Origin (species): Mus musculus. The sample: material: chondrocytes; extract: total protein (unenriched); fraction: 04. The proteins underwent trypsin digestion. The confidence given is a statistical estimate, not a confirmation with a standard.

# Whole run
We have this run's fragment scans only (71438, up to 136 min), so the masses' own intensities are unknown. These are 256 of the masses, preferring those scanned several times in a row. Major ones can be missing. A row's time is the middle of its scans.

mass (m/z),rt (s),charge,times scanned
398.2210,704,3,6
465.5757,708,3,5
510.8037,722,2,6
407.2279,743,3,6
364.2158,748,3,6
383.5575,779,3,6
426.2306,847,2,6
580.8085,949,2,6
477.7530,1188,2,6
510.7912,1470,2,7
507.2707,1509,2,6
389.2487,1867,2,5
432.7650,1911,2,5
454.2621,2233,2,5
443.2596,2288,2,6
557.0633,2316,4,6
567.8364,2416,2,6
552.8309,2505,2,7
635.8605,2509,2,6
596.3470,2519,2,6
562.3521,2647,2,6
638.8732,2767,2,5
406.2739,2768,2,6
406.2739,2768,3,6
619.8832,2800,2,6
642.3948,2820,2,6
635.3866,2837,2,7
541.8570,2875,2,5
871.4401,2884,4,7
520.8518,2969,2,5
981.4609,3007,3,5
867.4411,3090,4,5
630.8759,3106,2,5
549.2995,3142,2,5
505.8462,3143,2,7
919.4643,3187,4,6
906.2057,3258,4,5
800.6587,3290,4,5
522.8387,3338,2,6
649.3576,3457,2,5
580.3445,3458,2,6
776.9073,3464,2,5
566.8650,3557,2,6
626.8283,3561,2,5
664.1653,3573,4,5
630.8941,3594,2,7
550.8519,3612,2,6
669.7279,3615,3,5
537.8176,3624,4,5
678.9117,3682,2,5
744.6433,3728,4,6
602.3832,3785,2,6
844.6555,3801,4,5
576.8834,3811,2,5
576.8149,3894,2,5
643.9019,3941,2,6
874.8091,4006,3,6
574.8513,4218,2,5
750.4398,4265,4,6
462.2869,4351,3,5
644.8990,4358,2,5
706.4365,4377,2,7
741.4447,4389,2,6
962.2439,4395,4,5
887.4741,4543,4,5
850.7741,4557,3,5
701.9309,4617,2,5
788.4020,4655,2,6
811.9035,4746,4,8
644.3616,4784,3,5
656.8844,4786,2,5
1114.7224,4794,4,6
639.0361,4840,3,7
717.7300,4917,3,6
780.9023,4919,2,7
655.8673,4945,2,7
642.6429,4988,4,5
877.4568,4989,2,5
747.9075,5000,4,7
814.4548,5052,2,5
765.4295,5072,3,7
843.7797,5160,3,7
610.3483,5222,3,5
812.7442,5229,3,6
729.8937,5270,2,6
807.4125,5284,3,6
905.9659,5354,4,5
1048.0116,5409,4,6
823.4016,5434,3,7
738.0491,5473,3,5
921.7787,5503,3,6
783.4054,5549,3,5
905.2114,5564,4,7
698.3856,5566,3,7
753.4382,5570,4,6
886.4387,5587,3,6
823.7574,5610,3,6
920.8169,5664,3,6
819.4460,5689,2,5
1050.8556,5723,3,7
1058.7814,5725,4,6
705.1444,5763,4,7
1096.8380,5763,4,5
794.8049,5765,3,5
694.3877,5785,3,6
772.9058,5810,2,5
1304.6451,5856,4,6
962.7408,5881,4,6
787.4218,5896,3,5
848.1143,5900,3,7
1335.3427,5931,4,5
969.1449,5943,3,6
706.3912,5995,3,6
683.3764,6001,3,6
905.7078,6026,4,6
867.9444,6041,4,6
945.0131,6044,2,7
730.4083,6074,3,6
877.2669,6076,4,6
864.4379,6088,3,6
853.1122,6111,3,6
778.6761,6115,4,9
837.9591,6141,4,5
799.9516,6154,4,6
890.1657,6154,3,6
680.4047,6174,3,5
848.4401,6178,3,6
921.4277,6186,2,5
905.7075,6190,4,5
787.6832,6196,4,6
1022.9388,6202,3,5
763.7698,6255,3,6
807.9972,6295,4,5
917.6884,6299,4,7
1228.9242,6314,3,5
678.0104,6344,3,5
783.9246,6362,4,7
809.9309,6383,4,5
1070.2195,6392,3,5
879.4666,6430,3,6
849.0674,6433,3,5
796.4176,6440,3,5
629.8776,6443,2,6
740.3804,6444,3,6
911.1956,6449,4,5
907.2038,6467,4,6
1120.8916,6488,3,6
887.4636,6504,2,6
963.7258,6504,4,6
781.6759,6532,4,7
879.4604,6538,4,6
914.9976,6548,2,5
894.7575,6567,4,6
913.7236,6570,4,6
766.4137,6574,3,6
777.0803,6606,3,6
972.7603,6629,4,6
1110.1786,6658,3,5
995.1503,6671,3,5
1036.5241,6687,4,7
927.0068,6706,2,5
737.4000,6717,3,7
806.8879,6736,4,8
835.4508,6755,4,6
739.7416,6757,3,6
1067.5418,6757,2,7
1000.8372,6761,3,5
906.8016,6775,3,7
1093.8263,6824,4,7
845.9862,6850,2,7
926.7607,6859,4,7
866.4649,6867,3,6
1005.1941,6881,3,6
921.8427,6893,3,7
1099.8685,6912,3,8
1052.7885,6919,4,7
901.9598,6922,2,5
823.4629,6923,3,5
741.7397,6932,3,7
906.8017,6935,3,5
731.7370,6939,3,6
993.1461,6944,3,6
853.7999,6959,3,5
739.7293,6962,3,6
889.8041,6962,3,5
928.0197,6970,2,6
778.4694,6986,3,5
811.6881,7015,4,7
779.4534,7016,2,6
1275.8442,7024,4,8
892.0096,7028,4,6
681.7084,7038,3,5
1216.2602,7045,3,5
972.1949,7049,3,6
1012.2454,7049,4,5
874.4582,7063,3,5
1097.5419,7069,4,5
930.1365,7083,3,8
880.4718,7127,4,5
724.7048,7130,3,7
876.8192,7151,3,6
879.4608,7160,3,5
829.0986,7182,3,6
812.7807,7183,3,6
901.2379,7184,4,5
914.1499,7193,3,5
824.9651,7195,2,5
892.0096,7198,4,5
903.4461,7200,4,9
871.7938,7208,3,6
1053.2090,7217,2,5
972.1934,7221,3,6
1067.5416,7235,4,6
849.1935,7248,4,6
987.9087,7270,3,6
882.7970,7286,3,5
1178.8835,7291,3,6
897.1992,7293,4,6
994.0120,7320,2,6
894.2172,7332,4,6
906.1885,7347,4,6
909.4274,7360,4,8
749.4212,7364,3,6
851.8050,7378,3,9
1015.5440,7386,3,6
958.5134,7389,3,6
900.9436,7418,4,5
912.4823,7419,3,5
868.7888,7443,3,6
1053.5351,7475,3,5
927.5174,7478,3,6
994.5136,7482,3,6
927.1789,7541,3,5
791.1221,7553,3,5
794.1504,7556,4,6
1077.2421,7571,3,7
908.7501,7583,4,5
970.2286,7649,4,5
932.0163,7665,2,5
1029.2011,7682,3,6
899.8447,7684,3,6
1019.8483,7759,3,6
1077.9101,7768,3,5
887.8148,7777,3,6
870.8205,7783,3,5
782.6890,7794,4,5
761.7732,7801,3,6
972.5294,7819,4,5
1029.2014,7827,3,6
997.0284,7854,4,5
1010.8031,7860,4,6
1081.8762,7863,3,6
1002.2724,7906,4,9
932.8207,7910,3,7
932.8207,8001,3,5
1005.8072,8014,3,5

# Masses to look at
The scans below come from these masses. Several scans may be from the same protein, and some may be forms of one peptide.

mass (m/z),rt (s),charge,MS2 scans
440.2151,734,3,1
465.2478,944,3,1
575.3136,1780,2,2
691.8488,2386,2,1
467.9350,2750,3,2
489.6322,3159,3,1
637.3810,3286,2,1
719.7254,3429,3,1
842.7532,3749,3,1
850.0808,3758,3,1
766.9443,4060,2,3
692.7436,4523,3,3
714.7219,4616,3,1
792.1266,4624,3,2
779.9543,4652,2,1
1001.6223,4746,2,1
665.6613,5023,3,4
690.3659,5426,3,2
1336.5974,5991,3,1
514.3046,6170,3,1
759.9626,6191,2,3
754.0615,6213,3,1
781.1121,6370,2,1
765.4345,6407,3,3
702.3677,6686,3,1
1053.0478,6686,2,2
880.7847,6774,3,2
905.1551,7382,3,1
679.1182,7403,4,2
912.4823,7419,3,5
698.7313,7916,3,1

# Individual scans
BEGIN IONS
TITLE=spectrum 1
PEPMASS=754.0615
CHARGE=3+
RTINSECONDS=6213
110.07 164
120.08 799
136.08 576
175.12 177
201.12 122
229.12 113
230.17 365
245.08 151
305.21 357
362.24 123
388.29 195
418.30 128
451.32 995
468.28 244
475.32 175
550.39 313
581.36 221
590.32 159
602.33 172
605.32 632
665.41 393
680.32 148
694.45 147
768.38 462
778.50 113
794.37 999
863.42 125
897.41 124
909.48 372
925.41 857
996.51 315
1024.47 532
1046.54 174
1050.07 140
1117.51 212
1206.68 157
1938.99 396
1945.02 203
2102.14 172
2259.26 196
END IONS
Interpretation: [+304.2071]-MDENMVIDETLDVK[+304.2071]
Match confidence: 0.99
Not ruled out: nothing close
Peak identities: y1 451.32; y2 550.39; y3 665.41; y4 778.50; b3 680.32; b4 794.37; b5 925.41; b6 1024.47; a5 897.41; whole tag 305.21

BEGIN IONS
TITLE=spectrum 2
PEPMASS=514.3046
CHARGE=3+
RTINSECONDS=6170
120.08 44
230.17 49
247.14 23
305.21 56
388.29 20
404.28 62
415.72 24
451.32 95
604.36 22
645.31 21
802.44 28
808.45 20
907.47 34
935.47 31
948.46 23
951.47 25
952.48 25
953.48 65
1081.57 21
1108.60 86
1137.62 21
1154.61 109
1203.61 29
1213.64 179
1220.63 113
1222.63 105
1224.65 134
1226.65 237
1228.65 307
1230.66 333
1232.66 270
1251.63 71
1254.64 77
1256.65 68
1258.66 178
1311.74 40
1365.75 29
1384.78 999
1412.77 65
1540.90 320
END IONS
Interpretation: no reliable match

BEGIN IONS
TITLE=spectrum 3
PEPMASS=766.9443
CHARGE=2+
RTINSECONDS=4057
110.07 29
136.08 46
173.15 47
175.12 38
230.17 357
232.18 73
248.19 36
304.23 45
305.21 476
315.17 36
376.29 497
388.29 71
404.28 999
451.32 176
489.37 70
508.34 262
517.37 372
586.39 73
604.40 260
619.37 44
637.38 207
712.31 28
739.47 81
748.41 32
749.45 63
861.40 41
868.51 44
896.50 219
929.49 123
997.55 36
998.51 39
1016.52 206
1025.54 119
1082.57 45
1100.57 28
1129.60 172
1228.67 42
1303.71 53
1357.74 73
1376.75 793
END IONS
Interpretation: [+304.2071]-VISYEEGK[+304.2071]
Match confidence: 0.99
Not ruled out: nothing close
Peak identities: y1 451.32; y2 508.34; y3 637.38; y5 929.49; y6 1016.52; y7 1129.60; b1 404.28; b2 517.37; b3 604.40; b5 896.50; b6 1025.54; b7 1082.57; y3-H2O 619.37; y4-H2O 748.41; y6-H2O 998.51; b3-H2O 586.39; b4-H2O 749.45; a1 376.29; a2 489.37; a5 868.51; a6 997.55; Imm-Y 136.08; whole tag 305.21

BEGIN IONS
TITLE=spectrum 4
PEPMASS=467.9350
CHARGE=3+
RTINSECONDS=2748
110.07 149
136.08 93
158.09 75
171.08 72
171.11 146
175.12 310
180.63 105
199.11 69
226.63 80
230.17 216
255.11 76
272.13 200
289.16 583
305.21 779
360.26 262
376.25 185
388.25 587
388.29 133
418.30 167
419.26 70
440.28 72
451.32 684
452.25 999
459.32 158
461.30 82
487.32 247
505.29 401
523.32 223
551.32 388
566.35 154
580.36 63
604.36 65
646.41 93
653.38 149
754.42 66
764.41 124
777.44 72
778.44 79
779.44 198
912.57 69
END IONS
Interpretation: [+304.2071]-M[+15.9949]VPTSDK[+304.2071]
Match confidence: 0.99
Not ruled out: nothing close
Peak identities: y1 451.32; y2 566.35; y3 653.38; y4 754.42; b1 452.25; b2 551.32; b2-CH4SO 487.32; a2 523.32; whole tag 305.21

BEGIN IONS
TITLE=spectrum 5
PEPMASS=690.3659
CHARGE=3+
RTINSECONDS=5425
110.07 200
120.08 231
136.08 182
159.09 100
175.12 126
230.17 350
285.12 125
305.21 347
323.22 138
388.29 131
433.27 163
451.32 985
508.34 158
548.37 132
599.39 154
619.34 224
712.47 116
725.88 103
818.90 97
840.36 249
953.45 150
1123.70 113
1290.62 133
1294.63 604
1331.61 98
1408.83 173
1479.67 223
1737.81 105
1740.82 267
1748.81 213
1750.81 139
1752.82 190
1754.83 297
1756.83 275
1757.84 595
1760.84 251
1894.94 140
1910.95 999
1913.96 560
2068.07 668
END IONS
Interpretation: [+304.2071]-MASTSTTIRSHSSSRR
Match confidence: 0.25
Not ruled out: [+304.2071]-QADLSFSSPVEMK[+304.2071] with a sodium ion in place of a proton (+21.982 Da) (unlocalised) (0.15)
Peak identities for the first candidate: y1 175.12; b15 1894.94; Imm-H 110.07; whole tag 305.21

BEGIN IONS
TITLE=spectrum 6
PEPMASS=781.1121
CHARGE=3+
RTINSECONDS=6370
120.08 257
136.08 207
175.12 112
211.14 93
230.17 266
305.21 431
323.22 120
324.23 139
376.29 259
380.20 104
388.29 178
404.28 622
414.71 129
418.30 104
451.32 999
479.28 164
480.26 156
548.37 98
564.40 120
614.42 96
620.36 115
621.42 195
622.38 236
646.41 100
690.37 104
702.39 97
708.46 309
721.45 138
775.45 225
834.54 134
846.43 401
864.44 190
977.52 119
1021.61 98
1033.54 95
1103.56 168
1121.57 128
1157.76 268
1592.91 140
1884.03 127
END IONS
Interpretation: [+304.2071]-SSPNSSLGSVVNSLSGLK[+304.2071]
Match confidence: 0.99
Not ruled out: nothing close
Peak identities: y1 451.32; y2 564.40; y3 621.42; y4 708.46; b2 479.28; b4 690.37; b6 864.44; b7 977.52; b9 1121.57; b6-H2O 846.43; b9-H2O 1103.56; whole tag 305.21

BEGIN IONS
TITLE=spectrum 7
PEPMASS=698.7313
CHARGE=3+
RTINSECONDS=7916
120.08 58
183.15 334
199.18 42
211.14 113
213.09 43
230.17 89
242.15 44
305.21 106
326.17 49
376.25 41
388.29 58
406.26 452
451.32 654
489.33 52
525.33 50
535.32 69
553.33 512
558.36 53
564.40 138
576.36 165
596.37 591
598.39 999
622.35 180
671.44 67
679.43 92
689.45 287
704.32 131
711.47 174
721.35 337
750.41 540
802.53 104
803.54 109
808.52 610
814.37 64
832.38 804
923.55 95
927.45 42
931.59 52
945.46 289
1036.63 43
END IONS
Interpretation: [+304.2071]-TFC[+47.9847]QLILDPIFK[+304.2071]
Match confidence: 0.90
Not ruled out: nothing close
Peak identities: y1 451.32; y2 598.39; y3 711.47; y4 808.52; y5 923.55; y6 1036.63; b1 406.26; b2 553.33; b3 704.32; b4 832.38; b5 945.46; b2-H2O 535.32; b4-H2O 814.37; b5-H2O 927.45; a2 525.33; int PI-CO 183.15; int PI 211.14; int DP 213.09; int QL 242.15; int LDP 326.17; Imm-F 120.08; whole tag 305.21

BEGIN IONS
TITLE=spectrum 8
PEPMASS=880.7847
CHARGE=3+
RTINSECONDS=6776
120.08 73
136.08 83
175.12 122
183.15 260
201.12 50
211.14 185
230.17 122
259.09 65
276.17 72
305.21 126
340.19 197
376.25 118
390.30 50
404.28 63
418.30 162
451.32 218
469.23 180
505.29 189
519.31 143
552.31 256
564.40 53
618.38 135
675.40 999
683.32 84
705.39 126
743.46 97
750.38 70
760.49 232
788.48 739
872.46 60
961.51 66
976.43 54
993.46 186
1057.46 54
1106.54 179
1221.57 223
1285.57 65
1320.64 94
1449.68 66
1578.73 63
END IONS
Interpretation: [+304.2071]-AELGIPLEEVDLNEM[+15.9949]DYLTR
Match confidence: 0.99
Not ruled out: nothing close
Peak identities: y1 175.12; y2 276.17; y4 552.31; y8 1057.46; y10 1285.57; b1 376.25; b2 505.29; b3 618.38; b4 675.40; b5 788.48; y6-CH4SO 750.38; y8-CH4SO 993.46; y9-CH4SO 1106.54; y10-CH4SO 1221.57; y11-CH4SO 1320.64; y12-CH4SO 1449.68; y13-CH4SO 1578.73; a5 760.49; int IP-CO 183.15; int IP 211.14; int EE 259.09; int PLE 340.19; int PLEE 469.23; int PLEEVD 683.32; Imm-Y 136.08; whole tag 305.21

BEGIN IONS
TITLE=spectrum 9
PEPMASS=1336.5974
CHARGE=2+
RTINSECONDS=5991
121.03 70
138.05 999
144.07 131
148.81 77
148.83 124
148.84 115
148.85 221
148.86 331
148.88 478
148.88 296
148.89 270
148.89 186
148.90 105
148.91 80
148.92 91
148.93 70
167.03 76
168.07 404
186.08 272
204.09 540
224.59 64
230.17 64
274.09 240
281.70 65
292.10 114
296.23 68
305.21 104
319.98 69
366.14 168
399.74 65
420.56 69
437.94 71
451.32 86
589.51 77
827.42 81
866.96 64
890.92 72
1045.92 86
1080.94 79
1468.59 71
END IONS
Interpretation: no peptide assigned

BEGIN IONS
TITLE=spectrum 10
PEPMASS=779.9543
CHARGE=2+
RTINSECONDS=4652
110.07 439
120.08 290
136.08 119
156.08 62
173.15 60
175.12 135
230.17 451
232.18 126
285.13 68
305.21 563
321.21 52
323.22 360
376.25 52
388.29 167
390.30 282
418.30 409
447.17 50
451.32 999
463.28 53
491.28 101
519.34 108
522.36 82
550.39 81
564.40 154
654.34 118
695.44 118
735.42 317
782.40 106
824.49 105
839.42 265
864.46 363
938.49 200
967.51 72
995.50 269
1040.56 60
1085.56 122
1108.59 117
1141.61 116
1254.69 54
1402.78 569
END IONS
Interpretation: [+304.2071]-ITTDEMIK[+304.2071]
Match confidence: 0.99
Not ruled out: nothing close
Peak identities: y1 451.32; y2 564.40; y3 695.44; y4 824.49; y6 1040.56; y7 1141.61; b1 418.30; b2 519.34; b4 735.42; b5 864.46; b6 995.50; b7 1108.59; a1 390.30; a6 967.51; int TTDE 447.17; whole tag 305.21

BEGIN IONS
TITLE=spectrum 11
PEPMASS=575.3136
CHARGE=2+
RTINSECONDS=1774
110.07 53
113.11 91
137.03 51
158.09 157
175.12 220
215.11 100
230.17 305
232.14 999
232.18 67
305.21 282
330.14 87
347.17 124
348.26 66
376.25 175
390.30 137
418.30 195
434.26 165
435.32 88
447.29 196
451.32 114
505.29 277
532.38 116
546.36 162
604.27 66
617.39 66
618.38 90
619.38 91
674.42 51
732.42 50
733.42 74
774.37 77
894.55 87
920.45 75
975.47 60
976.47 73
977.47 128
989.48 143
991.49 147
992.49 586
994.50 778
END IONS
Interpretation: [+304.2071]-AAVAGEDGR
Match confidence: 0.99
Not ruled out: nothing close
Peak identities: y1 175.12; y2 232.14; y3 347.17; y6 604.27; y8 774.37; b1 376.25; b2 447.29; b3 546.36; b4 617.39; b5 674.42; y1-NH3 158.09; y2-NH3 215.11; y3-NH3 330.14; a1 348.26; whole tag 305.21

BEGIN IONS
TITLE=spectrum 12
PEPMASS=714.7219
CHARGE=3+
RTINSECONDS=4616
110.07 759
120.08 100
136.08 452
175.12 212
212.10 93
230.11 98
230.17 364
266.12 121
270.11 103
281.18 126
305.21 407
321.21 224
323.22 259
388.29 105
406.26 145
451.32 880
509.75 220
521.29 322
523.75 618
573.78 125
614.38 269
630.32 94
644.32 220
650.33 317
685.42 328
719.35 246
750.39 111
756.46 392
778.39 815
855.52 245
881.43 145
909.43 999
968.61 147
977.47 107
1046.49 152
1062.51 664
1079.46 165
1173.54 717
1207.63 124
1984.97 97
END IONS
Interpretation: [+304.2071]-TN[+0.9840]EQMHQLVAAYK[+304.2071]
Match confidence: 0.99
Not ruled out: nothing close
Peak identities: y1 451.32; y2 614.38; y3 685.42; y4 756.46; y5 855.52; y6 968.61; b1 406.26; b2 521.29; b3 650.33; b4 778.39; b5 909.43; b6 1046.49; b6++ 523.75; b8++ 644.32; a4 750.39; a5 881.43; int HQ 266.12; Imm-H 110.07; Imm-Y 136.08; whole tag 305.21

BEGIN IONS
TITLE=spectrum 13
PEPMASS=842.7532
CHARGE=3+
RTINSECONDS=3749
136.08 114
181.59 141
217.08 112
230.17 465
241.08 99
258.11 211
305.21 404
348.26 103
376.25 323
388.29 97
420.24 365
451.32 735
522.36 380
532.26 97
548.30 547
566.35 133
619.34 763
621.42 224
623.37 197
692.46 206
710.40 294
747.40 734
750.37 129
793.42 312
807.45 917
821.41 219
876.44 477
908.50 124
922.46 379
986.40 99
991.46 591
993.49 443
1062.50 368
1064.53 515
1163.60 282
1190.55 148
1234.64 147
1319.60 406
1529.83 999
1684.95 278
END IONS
Interpretation: [+304.2071]-DQAQEDAQEIADTPSGDK[+304.2071]
Match confidence: 0.99
Not ruled out: nothing close
Peak identities: y1 451.32; y2 566.35; y3 623.37; y4 710.40; y5 807.45; y6 908.50; b1 420.24; b2 548.30; b3 619.34; b4 747.40; b5 876.44; b6 991.46; b7 1062.50; b8 1190.55; b9 1319.60; int DT 217.08; int QE 258.11; whole tag 305.21

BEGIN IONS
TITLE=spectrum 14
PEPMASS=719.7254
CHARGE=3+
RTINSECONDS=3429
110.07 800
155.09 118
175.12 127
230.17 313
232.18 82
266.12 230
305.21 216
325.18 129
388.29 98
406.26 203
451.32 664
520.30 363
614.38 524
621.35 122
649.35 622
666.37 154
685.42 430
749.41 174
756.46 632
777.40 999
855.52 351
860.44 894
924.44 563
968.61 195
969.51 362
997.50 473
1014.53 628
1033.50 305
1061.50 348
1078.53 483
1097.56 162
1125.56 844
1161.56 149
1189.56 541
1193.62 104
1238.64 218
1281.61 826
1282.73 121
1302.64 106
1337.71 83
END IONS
Relative to scan 12, the neutral mass is about 15.01 Da heavier. The peaks in common include that scan's b1, y1, y2, y3, y4, y5 and y6. Moved by the same mass: scan 12's b5 to 924.44, b6 to 1061.50.
Interpretation: [+304.2071]-TNEQM[+15.9949]HQLVAAYK[+304.2071]
Match confidence: 0.99
Not ruled out: nothing close
Peak identities: y1 451.32; y2 614.38; y3 685.42; y4 756.46; y5 855.52; y6 968.61; b1 406.26; b2 520.30; b3 649.35; b4 777.40; b5 924.44; b6 1061.50; b7 1189.56; b8 1302.64; b5-CH4SO 860.44; b6-CH4SO 997.50; b7-CH4SO 1125.56; b8-CH4SO 1238.64; b9-CH4SO 1337.71; a3 621.35; a4 749.41; a6 1033.50; a7 1161.56; int HQ 266.12; Imm-H 110.07; whole tag 305.21

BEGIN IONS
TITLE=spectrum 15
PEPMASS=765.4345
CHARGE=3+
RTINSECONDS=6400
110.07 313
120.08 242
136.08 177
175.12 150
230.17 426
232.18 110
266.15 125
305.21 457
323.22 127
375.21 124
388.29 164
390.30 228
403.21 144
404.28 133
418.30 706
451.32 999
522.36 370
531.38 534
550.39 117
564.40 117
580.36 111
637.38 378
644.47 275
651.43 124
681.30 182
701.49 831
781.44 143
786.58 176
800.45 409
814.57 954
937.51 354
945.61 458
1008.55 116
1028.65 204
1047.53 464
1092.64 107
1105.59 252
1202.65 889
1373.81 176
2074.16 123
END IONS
Interpretation: [+304.2071]-LILGLMM[+15.9949]PPAHYDAK[+304.2071]
Match confidence: 0.98
Not ruled out: nothing close
Peak identities: y1 451.32; y2 522.36; y3 637.38; y4 800.45; y5 937.51; y6 1008.55; y7 1105.59; y8 1202.65; b1 418.30; b2 531.38; b3 644.47; b4 701.49; b5 814.57; b6 945.61; b7 1092.64; b7-CH4SO 1028.65; a1 390.30; a5 786.58; int PPA 266.15; int PPAH 403.21; int PPAHYD 681.30; Imm-H 110.07; Imm-Y 136.08; whole tag 305.21

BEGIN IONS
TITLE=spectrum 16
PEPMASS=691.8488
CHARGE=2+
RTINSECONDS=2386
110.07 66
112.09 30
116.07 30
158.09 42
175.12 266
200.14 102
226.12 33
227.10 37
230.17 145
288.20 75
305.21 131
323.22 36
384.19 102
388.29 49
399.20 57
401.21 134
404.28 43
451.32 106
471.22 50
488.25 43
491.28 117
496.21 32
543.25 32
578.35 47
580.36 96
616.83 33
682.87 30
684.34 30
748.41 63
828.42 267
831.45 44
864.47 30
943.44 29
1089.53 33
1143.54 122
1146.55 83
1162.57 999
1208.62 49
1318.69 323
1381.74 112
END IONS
Interpretation: [+304.2071]-ADLSGM[+15.9949]SPER
Match confidence: 0.99
Not ruled out: nothing close
Peak identities: y1 175.12; y3 401.21; y4 488.25; b2 491.28; b5 748.41; y1-NH3 158.09; y3-NH3 384.19; y4-NH3 471.22; y8-CH4SO 828.42; y9-CH4SO 943.44; b6-CH4SO 831.45; Imm-R-NH3 112.09; whole tag 305.21

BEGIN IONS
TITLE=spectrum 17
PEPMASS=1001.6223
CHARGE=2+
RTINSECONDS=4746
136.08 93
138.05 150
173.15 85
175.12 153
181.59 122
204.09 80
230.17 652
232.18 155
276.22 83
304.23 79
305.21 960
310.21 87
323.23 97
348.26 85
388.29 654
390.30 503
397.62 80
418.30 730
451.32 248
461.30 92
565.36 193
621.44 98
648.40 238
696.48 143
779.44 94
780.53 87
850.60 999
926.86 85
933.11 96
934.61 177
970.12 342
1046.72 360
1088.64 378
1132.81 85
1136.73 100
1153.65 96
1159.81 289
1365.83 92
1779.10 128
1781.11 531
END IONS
Interpretation: [+304.2071]-IK[+304.2071]PVLM[+15.9949]MNK[+304.2071]
Match confidence: 0.55
Not ruled out: [+304.2071]-IK[+304.2071]PVLMM[+15.9949]NK[+304.2071] (0.45)
Peak identities for the first candidate: y1 451.32; y2 565.36; b1 418.30; b2 850.60; b4 1046.72; b5 1159.81; y4-CH4SO 779.44; y7-CH4SO 1088.64; a1 390.30; int PVL 310.21; whole tag 305.21

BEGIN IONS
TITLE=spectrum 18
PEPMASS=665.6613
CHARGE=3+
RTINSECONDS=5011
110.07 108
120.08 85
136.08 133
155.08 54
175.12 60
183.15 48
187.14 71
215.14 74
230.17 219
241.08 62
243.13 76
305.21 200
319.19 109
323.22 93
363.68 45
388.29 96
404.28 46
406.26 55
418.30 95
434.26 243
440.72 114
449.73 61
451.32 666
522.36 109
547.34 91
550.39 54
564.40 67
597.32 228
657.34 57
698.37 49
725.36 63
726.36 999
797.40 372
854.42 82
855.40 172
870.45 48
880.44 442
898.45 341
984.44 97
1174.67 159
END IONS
Interpretation: no confident match

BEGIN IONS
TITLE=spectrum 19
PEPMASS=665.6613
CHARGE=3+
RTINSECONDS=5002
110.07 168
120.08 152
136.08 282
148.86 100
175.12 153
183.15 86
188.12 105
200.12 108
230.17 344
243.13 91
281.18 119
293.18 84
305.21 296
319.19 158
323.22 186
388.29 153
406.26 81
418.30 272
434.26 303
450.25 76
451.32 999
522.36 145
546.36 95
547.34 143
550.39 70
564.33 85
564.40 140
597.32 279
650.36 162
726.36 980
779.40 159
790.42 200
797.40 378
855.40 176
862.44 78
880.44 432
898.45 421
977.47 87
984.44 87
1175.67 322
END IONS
Interpretation: [+304.2071]-LQEDYDM[+15.9949]ESLFQR with an M+1 precursor
Match confidence: 0.90
Not ruled out: nothing close
Peak identities: y1 175.12; y3 450.25; y5 650.36; y6 779.40; b1 418.30; b2 546.36; b4 790.42; y7-CH4SO 862.44; y8-CH4SO 977.47; Imm-F 120.08; Imm-Y 136.08; whole tag 305.21

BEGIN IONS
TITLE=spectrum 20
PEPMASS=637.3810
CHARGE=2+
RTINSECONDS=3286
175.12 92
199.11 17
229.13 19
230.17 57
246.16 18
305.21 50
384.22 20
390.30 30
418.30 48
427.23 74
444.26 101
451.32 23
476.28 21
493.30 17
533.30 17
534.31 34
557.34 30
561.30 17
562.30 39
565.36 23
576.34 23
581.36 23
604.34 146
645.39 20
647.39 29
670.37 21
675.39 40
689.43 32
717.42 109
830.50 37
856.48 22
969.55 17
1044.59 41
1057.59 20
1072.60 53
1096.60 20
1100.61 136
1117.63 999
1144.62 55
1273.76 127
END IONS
Interpretation: [+304.2071]-GGGQIIPTAR
Match confidence: 0.99
Not ruled out: nothing close
Peak identities: y1 175.12; y2 246.16; y4 444.26; y5 557.34; b3 476.28; b4 604.34; b5 717.42; b6 830.50; y2-NH3 229.13; y4-NH3 427.23; a4 576.34; a5 689.43; precursor 1273.76; whole tag 305.21

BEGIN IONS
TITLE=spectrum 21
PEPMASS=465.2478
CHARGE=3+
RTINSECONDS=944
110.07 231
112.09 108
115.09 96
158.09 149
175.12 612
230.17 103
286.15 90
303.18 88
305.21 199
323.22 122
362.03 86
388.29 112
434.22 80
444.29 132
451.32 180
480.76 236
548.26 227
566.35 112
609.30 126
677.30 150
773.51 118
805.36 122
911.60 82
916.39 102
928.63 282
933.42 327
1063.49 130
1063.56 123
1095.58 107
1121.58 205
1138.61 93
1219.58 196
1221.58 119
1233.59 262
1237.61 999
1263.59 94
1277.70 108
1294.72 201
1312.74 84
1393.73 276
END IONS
Interpretation: [+304.2071]-RQQENMQR
Match confidence: 0.99
Not ruled out: nothing close
Peak identities: y1 175.12; y2 303.18; y3 434.22; y4 548.26; y5 677.30; y6 805.36; y7 933.42; b5++ 480.76; y1-NH3 158.09; y2-NH3 286.15; y7-NH3 916.39; precursor 1393.73; Imm-R-NH3 112.09; whole tag 305.21

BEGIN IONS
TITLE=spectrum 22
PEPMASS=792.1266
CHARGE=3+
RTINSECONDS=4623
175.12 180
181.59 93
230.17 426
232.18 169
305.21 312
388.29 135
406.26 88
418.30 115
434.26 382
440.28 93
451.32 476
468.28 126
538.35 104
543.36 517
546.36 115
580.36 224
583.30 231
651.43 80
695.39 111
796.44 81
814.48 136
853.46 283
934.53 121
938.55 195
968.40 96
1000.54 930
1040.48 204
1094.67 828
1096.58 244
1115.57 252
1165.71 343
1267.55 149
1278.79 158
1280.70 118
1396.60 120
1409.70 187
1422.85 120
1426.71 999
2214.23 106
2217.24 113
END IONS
Interpretation: [+304.2071]-EIK[+304.2071]DAISGVGTDEK[+304.2071]
Match confidence: 0.99
Not ruled out: nothing close
Peak identities: y1 451.32; y2 580.36; y3 695.39; y4 796.44; y5 853.46; y8 1096.58; y10 1280.70; b1 434.26; b4 1094.67; b5 1165.71; b6 1278.79; b8 1422.85; a1 406.26; whole tag 305.21

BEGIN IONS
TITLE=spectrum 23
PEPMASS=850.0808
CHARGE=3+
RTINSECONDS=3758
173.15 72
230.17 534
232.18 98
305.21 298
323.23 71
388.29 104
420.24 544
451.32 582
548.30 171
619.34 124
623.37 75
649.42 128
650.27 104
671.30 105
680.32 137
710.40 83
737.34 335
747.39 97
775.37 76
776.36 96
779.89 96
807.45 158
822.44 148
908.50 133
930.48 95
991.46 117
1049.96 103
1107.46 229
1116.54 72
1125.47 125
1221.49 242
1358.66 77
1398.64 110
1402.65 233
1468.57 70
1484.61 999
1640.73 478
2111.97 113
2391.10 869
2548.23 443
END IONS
Compared with scan 13, the neutral mass is about 21.98 Da heavier. The peaks in common include scan 13's b3, b4, b6, y1, y3, y4, y5 and y6.
Interpretation: [+304.2071]-DQAQEDAQEIADTPSGDK[+304.2071] plus a sodium ion in place of a proton (+21.982 Da), site not determined
Match confidence: 0.90
Not ruled out: nothing close
Peak identities: y1 451.32; y3 623.37; y4 710.40; y5 807.45; y6 908.50; y8 1116.54; y10 1358.66; b1 420.24; b2 548.30; b3 619.34; b4 747.39; b6 991.46; b12 1640.73; y17-NH3 2111.97; precursor 2548.23; whole tag 305.21

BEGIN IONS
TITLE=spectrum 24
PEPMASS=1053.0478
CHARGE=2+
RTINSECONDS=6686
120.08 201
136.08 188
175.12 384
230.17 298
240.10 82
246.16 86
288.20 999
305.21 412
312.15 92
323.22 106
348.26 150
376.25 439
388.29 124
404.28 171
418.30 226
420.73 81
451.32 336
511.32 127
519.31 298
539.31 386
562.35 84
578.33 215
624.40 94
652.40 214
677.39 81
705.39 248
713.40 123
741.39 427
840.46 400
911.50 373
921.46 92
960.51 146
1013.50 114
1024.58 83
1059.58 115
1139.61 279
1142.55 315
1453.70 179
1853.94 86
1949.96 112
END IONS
Interpretation: [+304.2071]-AYLPVN[+0.9840]ESFGFTADLR
Match confidence: 0.85
Not ruled out: nothing close
Peak identities: y1 175.12; y2 288.20; y9 1013.50; y10 1142.55; y13 1453.70; b1 376.25; b2 539.31; b3 652.40; a1 348.26; a2 511.32; a3 624.40; int PVN[+0.9840] 312.15; Imm-F 120.08; Imm-Y 136.08; whole tag 305.21

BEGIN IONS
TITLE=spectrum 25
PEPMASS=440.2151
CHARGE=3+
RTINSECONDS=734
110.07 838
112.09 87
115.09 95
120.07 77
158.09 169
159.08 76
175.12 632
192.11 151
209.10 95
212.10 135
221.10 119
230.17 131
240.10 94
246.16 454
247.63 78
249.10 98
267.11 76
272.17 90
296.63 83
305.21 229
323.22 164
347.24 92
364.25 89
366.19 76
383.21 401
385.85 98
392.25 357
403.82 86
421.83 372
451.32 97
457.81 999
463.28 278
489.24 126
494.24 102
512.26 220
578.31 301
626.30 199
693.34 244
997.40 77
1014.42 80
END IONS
Interpretation: [+304.2071]-SADDNEHAR
Match confidence: 0.99
Not ruled out: nothing close
Peak identities: y1 175.12; y2 246.16; y3 383.21; y3++ 192.11; y4 512.26; y5 626.30; b1 392.25; b2 463.28; b3 578.31; b4 693.34; y1-NH3 158.09; y3-NH3 366.19; y4-H2O 494.24; y4-H2O++ 247.63; a1 364.25; int HA 209.10; int EH-H2O 249.10; int EH 267.11; Imm-H 110.07; Imm-R-NH3 112.09; whole tag 305.21

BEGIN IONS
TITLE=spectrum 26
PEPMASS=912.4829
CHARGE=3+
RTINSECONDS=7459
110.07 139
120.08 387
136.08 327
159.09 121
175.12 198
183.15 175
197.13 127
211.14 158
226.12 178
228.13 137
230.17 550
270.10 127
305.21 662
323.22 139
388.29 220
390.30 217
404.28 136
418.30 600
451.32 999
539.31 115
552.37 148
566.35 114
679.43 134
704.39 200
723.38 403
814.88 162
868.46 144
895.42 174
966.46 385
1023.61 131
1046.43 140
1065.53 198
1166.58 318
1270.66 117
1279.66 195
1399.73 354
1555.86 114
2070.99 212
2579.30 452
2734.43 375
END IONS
Interpretation: [+304.2071]-IWC[+57.0215]FGPDGTGPNILTDITK[+304.2071] with a sodium ion in place of a proton (+21.982 Da); the site is not settled
Match confidence: 0.40
Not ruled out: nothing close
Peak identities: y1 451.32; y2 552.37; b1 418.30; b16 2070.99; a1 390.30; int PNILT 539.31; Imm-F 120.08; Imm-W 159.09; whole tag 305.21

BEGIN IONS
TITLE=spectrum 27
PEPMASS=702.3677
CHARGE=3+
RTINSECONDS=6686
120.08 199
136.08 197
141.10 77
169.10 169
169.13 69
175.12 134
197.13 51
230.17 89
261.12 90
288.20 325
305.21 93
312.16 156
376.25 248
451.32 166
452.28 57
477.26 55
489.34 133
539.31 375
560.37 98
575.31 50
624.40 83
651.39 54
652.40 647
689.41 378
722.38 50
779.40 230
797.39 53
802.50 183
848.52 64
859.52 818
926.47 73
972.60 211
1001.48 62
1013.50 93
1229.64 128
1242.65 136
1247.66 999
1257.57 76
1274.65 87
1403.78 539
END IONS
Same neutral mass as scan 24, in a different charge state and at about the same time. Recurring here: scan 24's b1, b2, b3, y1, y2 and y9.
Interpretation: [+304.2071]-AYLPVN[+0.9840]ESFGFTADLR
Match confidence: 0.95
Not ruled out: nothing close
Peak identities: y1 175.12; y2 288.20; y5 575.31; y6 722.38; y7 779.40; y8 926.47; y9 1013.50; y11 1257.57; b1 376.25; b2 539.31; b3 652.40; b5 848.52; a3 624.40; int PVN[+0.9840] 312.16; Imm-F 120.08; Imm-Y 136.08; whole tag 305.21

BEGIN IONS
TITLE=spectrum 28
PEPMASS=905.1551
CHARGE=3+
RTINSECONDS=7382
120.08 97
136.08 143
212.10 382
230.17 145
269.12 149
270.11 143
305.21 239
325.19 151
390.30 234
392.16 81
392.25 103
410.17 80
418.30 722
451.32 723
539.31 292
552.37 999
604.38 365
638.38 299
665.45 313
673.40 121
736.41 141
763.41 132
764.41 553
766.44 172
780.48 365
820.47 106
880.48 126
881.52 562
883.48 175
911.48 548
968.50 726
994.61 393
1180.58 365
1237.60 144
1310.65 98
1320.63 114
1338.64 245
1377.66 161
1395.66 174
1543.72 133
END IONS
Interpretation: [+304.2071]-IWC[+57.0215]FGPDGTGPNILTDITK[+304.2071]
Match confidence: 0.99
Not ruled out: nothing close
Peak identities: y1 451.32; y2 552.37; y3 665.45; y4 780.48; y5 881.52; y6 994.61; b1 418.30; b2 604.38; b3 764.41; b4 911.48; b5 968.50; b7 1180.58; b8 1237.60; b9 1338.64; b10 1395.66; b9-H2O 1320.63; b10-H2O 1377.66; a1 390.30; a3 736.41; a4 883.48; a9 1310.65; int PN 212.10; int GPN 269.12; int GPD 270.11; int PNI 325.19; int PNILT 539.31; Imm-F 120.08; whole tag 305.21

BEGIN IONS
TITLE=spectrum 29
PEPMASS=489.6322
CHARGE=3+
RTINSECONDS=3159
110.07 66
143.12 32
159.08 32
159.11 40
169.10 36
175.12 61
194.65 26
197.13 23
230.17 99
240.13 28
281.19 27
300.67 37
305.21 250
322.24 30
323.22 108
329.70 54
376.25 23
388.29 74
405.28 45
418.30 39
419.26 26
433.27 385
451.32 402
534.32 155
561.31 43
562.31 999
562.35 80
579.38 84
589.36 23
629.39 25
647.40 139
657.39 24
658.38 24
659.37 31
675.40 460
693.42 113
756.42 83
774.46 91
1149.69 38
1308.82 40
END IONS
Interpretation: [+304.2071]-QELVNQK[+304.2071]
Match confidence: 0.99
Not ruled out: nothing close
Peak identities: y1 451.32; y2 579.38; y3 693.42; b1 433.27; b2 562.31; b3 675.40; b4 774.46; y2-NH3 562.35; b3-H2O 657.39; a1 405.28; a2 534.32; a3 647.40; whole tag 305.21

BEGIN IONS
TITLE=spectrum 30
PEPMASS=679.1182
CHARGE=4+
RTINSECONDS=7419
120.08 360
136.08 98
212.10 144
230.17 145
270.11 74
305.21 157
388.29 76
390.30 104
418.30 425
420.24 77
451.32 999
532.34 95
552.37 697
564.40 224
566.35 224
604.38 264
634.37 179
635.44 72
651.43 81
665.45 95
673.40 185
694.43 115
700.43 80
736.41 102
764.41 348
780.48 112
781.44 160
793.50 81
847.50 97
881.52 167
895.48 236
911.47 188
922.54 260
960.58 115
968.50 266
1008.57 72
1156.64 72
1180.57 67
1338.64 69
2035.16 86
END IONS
The same neutral mass as scan 28, at another charge. The peaks in common include that scan's b5, b7, b9, y1, y2, y3, y4 and y5.
Interpretation: [+304.2071]-IWC[+57.0215]FGPDGTGPNILTDITK[+304.2071]
Match confidence: 0.99
Not ruled out: nothing close
Peak identities: y1 451.32; y2 552.37; y3 665.45; y4 780.48; y5 881.52; b1 418.30; b2 604.38; b3 764.41; b4 911.47; b5 968.50; b7 1180.57; b9 1338.64; a1 390.30; a3 736.41; int PN 212.10; int GPD 270.11; Imm-F 120.08; whole tag 305.21

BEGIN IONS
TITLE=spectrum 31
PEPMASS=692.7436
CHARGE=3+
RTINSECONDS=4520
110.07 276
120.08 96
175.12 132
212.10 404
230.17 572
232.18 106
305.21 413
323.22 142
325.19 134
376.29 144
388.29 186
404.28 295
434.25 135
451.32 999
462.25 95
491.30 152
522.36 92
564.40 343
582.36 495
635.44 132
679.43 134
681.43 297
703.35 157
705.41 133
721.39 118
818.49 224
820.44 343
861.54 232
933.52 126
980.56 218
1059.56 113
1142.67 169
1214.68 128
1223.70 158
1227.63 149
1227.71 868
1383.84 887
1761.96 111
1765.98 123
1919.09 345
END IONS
Interpretation: [+304.2071]-EK[+304.2071]DFSPEALK[+304.2071]
Match confidence: 0.99
Not ruled out: nothing close
Peak identities: y1 451.32; y2 564.40; y3 635.44; y5 861.54; b1 434.25; b3++ 491.30; b7++ 721.39; Imm-F 120.08; whole tag 305.21

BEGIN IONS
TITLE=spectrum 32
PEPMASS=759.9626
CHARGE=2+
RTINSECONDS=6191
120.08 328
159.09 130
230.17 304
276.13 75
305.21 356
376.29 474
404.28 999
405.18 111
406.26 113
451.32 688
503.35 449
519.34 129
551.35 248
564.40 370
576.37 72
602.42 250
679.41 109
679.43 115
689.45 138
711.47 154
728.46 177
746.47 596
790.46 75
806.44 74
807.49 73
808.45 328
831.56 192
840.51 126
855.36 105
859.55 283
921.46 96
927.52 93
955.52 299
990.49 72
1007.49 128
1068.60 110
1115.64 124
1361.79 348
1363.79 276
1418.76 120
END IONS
Interpretation: [+304.2071]-VFQEFIK[+304.2071]
Match confidence: 0.99
Not ruled out: nothing close
Peak identities: y1 451.32; y2 564.40; y3 711.47; y4 840.51; y6 1115.64; b1 404.28; b2 551.35; b3 679.41; b4 808.45; b5 955.52; b6 1068.60; a1 376.29; a5 927.52; int FQ 276.13; int FQE 405.18; Imm-F 120.08; whole tag 305.21
Looks chimeric with: [+304.2071]-VVVSGLPPSGSWQDLK[+304.2071] [z=3] - b2 503.35; b3 602.42; y3 679.43; b4 689.45; b5 746.47; y4 807.49; b6 859.55; y10 1418.76

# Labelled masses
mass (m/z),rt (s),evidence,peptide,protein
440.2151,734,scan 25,[+304.2071]-SADDNEHAR,Aplp2
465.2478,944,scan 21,[+304.2071]-RQQENMQR,Eif3h
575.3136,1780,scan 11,[+304.2071]-AAVAGEDGR,Hnrnpc
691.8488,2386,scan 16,[+304.2071]-ADLSGM[+15.9949]SPER,Serpinb9
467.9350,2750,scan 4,[+304.2071]-M[+15.9949]VPTSDK[+304.2071],Eef2
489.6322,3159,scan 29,[+304.2071]-QELVNQK[+304.2071],Pitpna
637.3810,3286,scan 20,[+304.2071]-GGGQIIPTAR,Eef2 (or a close relative)
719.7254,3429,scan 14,[+304.2071]-TNEQM[+15.9949]HQLVAAYK[+304.2071],Anxa6
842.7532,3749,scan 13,[+304.2071]-DQAQEDAQEIADTPSGDK[+304.2071],a variant or close relative of Anxa6
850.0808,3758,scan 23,[+304.2071]-DQAQEDAQEIADTPSGDK[+304.2071] with a sodium ion in place of a proton (+21.982 Da) (unlocalised),a variant or close relative of Anxa6
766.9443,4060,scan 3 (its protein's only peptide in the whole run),[+304.2071]-VISYEEGK[+304.2071],Rheb (rests on one peptide)
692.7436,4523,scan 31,[+304.2071]-EK[+304.2071]DFSPEALK[+304.2071],Eif3h
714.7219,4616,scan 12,[+304.2071]-TN[+0.9840]EQMHQLVAAYK[+304.2071],Anxa6
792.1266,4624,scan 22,[+304.2071]-EIK[+304.2071]DAISGVGTDEK[+304.2071],Anxa6
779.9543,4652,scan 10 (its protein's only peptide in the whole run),[+304.2071]-ITTDEMIK[+304.2071],Pds5a (rests on one peptide)
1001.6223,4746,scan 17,[+304.2071]-IK[+304.2071]PVLM[+15.9949]MNK[+304.2071] (site uncertain),Eef2
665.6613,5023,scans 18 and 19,[+304.2071]-LQEDYDM[+15.9949]ESLFQR with an M+1 precursor,Serpinb9
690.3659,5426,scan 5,[+304.2071]-MASTSTTIRSHSSSRR (only a guess),-
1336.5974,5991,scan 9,unknown,-
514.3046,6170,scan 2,unknown,-
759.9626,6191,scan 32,[+304.2071]-VFQEFIK[+304.2071],Anxa6
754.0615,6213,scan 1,[+304.2071]-MDENMVIDETLDVK[+304.2071],Aplp2
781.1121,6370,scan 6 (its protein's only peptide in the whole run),[+304.2071]-SSPNSSLGSVVNSLSGLK[+304.2071],Dennd4c (rests on one peptide)
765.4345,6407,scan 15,[+304.2071]-LILGLMM[+15.9949]PPAHYDAK[+304.2071],Anxa6
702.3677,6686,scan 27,[+304.2071]-AYLPVN[+0.9840]ESFGFTADLR,Eef2
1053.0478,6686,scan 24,[+304.2071]-AYLPVN[+0.9840]ESFGFTADLR,Eef2
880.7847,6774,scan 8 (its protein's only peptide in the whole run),[+304.2071]-AELGIPLEEVDLNEM[+15.9949]DYLTR,Idi1 (rests on one peptide)
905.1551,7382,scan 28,[+304.2071]-IWC[+57.0215]FGPDGTGPNILTDITK[+304.2071],Eef2
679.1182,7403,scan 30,[+304.2071]-IWC[+57.0215]FGPDGTGPNILTDITK[+304.2071],Eef2
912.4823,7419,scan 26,"[+304.2071]-IWC[+57.0215]FGPDGTGPNILTDITK[+304.2071] plus a sodium ion in place of a proton (+21.982 Da), site not determined (only a guess)","Eef2, if the peptide is right"
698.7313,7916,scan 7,[+304.2071]-TFC[+47.9847]QLILDPIFK[+304.2071],Eef2

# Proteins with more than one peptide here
- Scans 1 and 25: 2 peptides of Amyloid beta precursor like protein 2 (Aplp2, Q06335). These scans cover residues 325-333 and 593-606 of its 707 residues.
- Scans 4, 7, 17, 20, 24, 27, 28 and 30: 6 peptides of Elongation factor 2 (Eef2, P58252). These scans cover residues 151-159, 288-299, 401-407, 649-667, 717-726 and 786-801 of its 858 residues. 1 of the peptides could also come from a close relative. Scan 26 may belong here too.
- Scans 12, 13, 14, 15, 22, 23 and 32: 5 peptides of Annexin A6 (Anxa6, P14824) or of its close relatives.
- Scans 16 and 19: 2 peptides of Leukocyte elastase inhibitor (Serpinb9, O08797). These scans cover residues 274-286 and 298-307 of its 374 residues.
- Scans 21 and 31: 2 peptides of Eukaryotic translation initiation factor 3 subunit H (Eif3h, Q91WK2). These scans cover residues 179-188 and 281-288 of its 352 residues.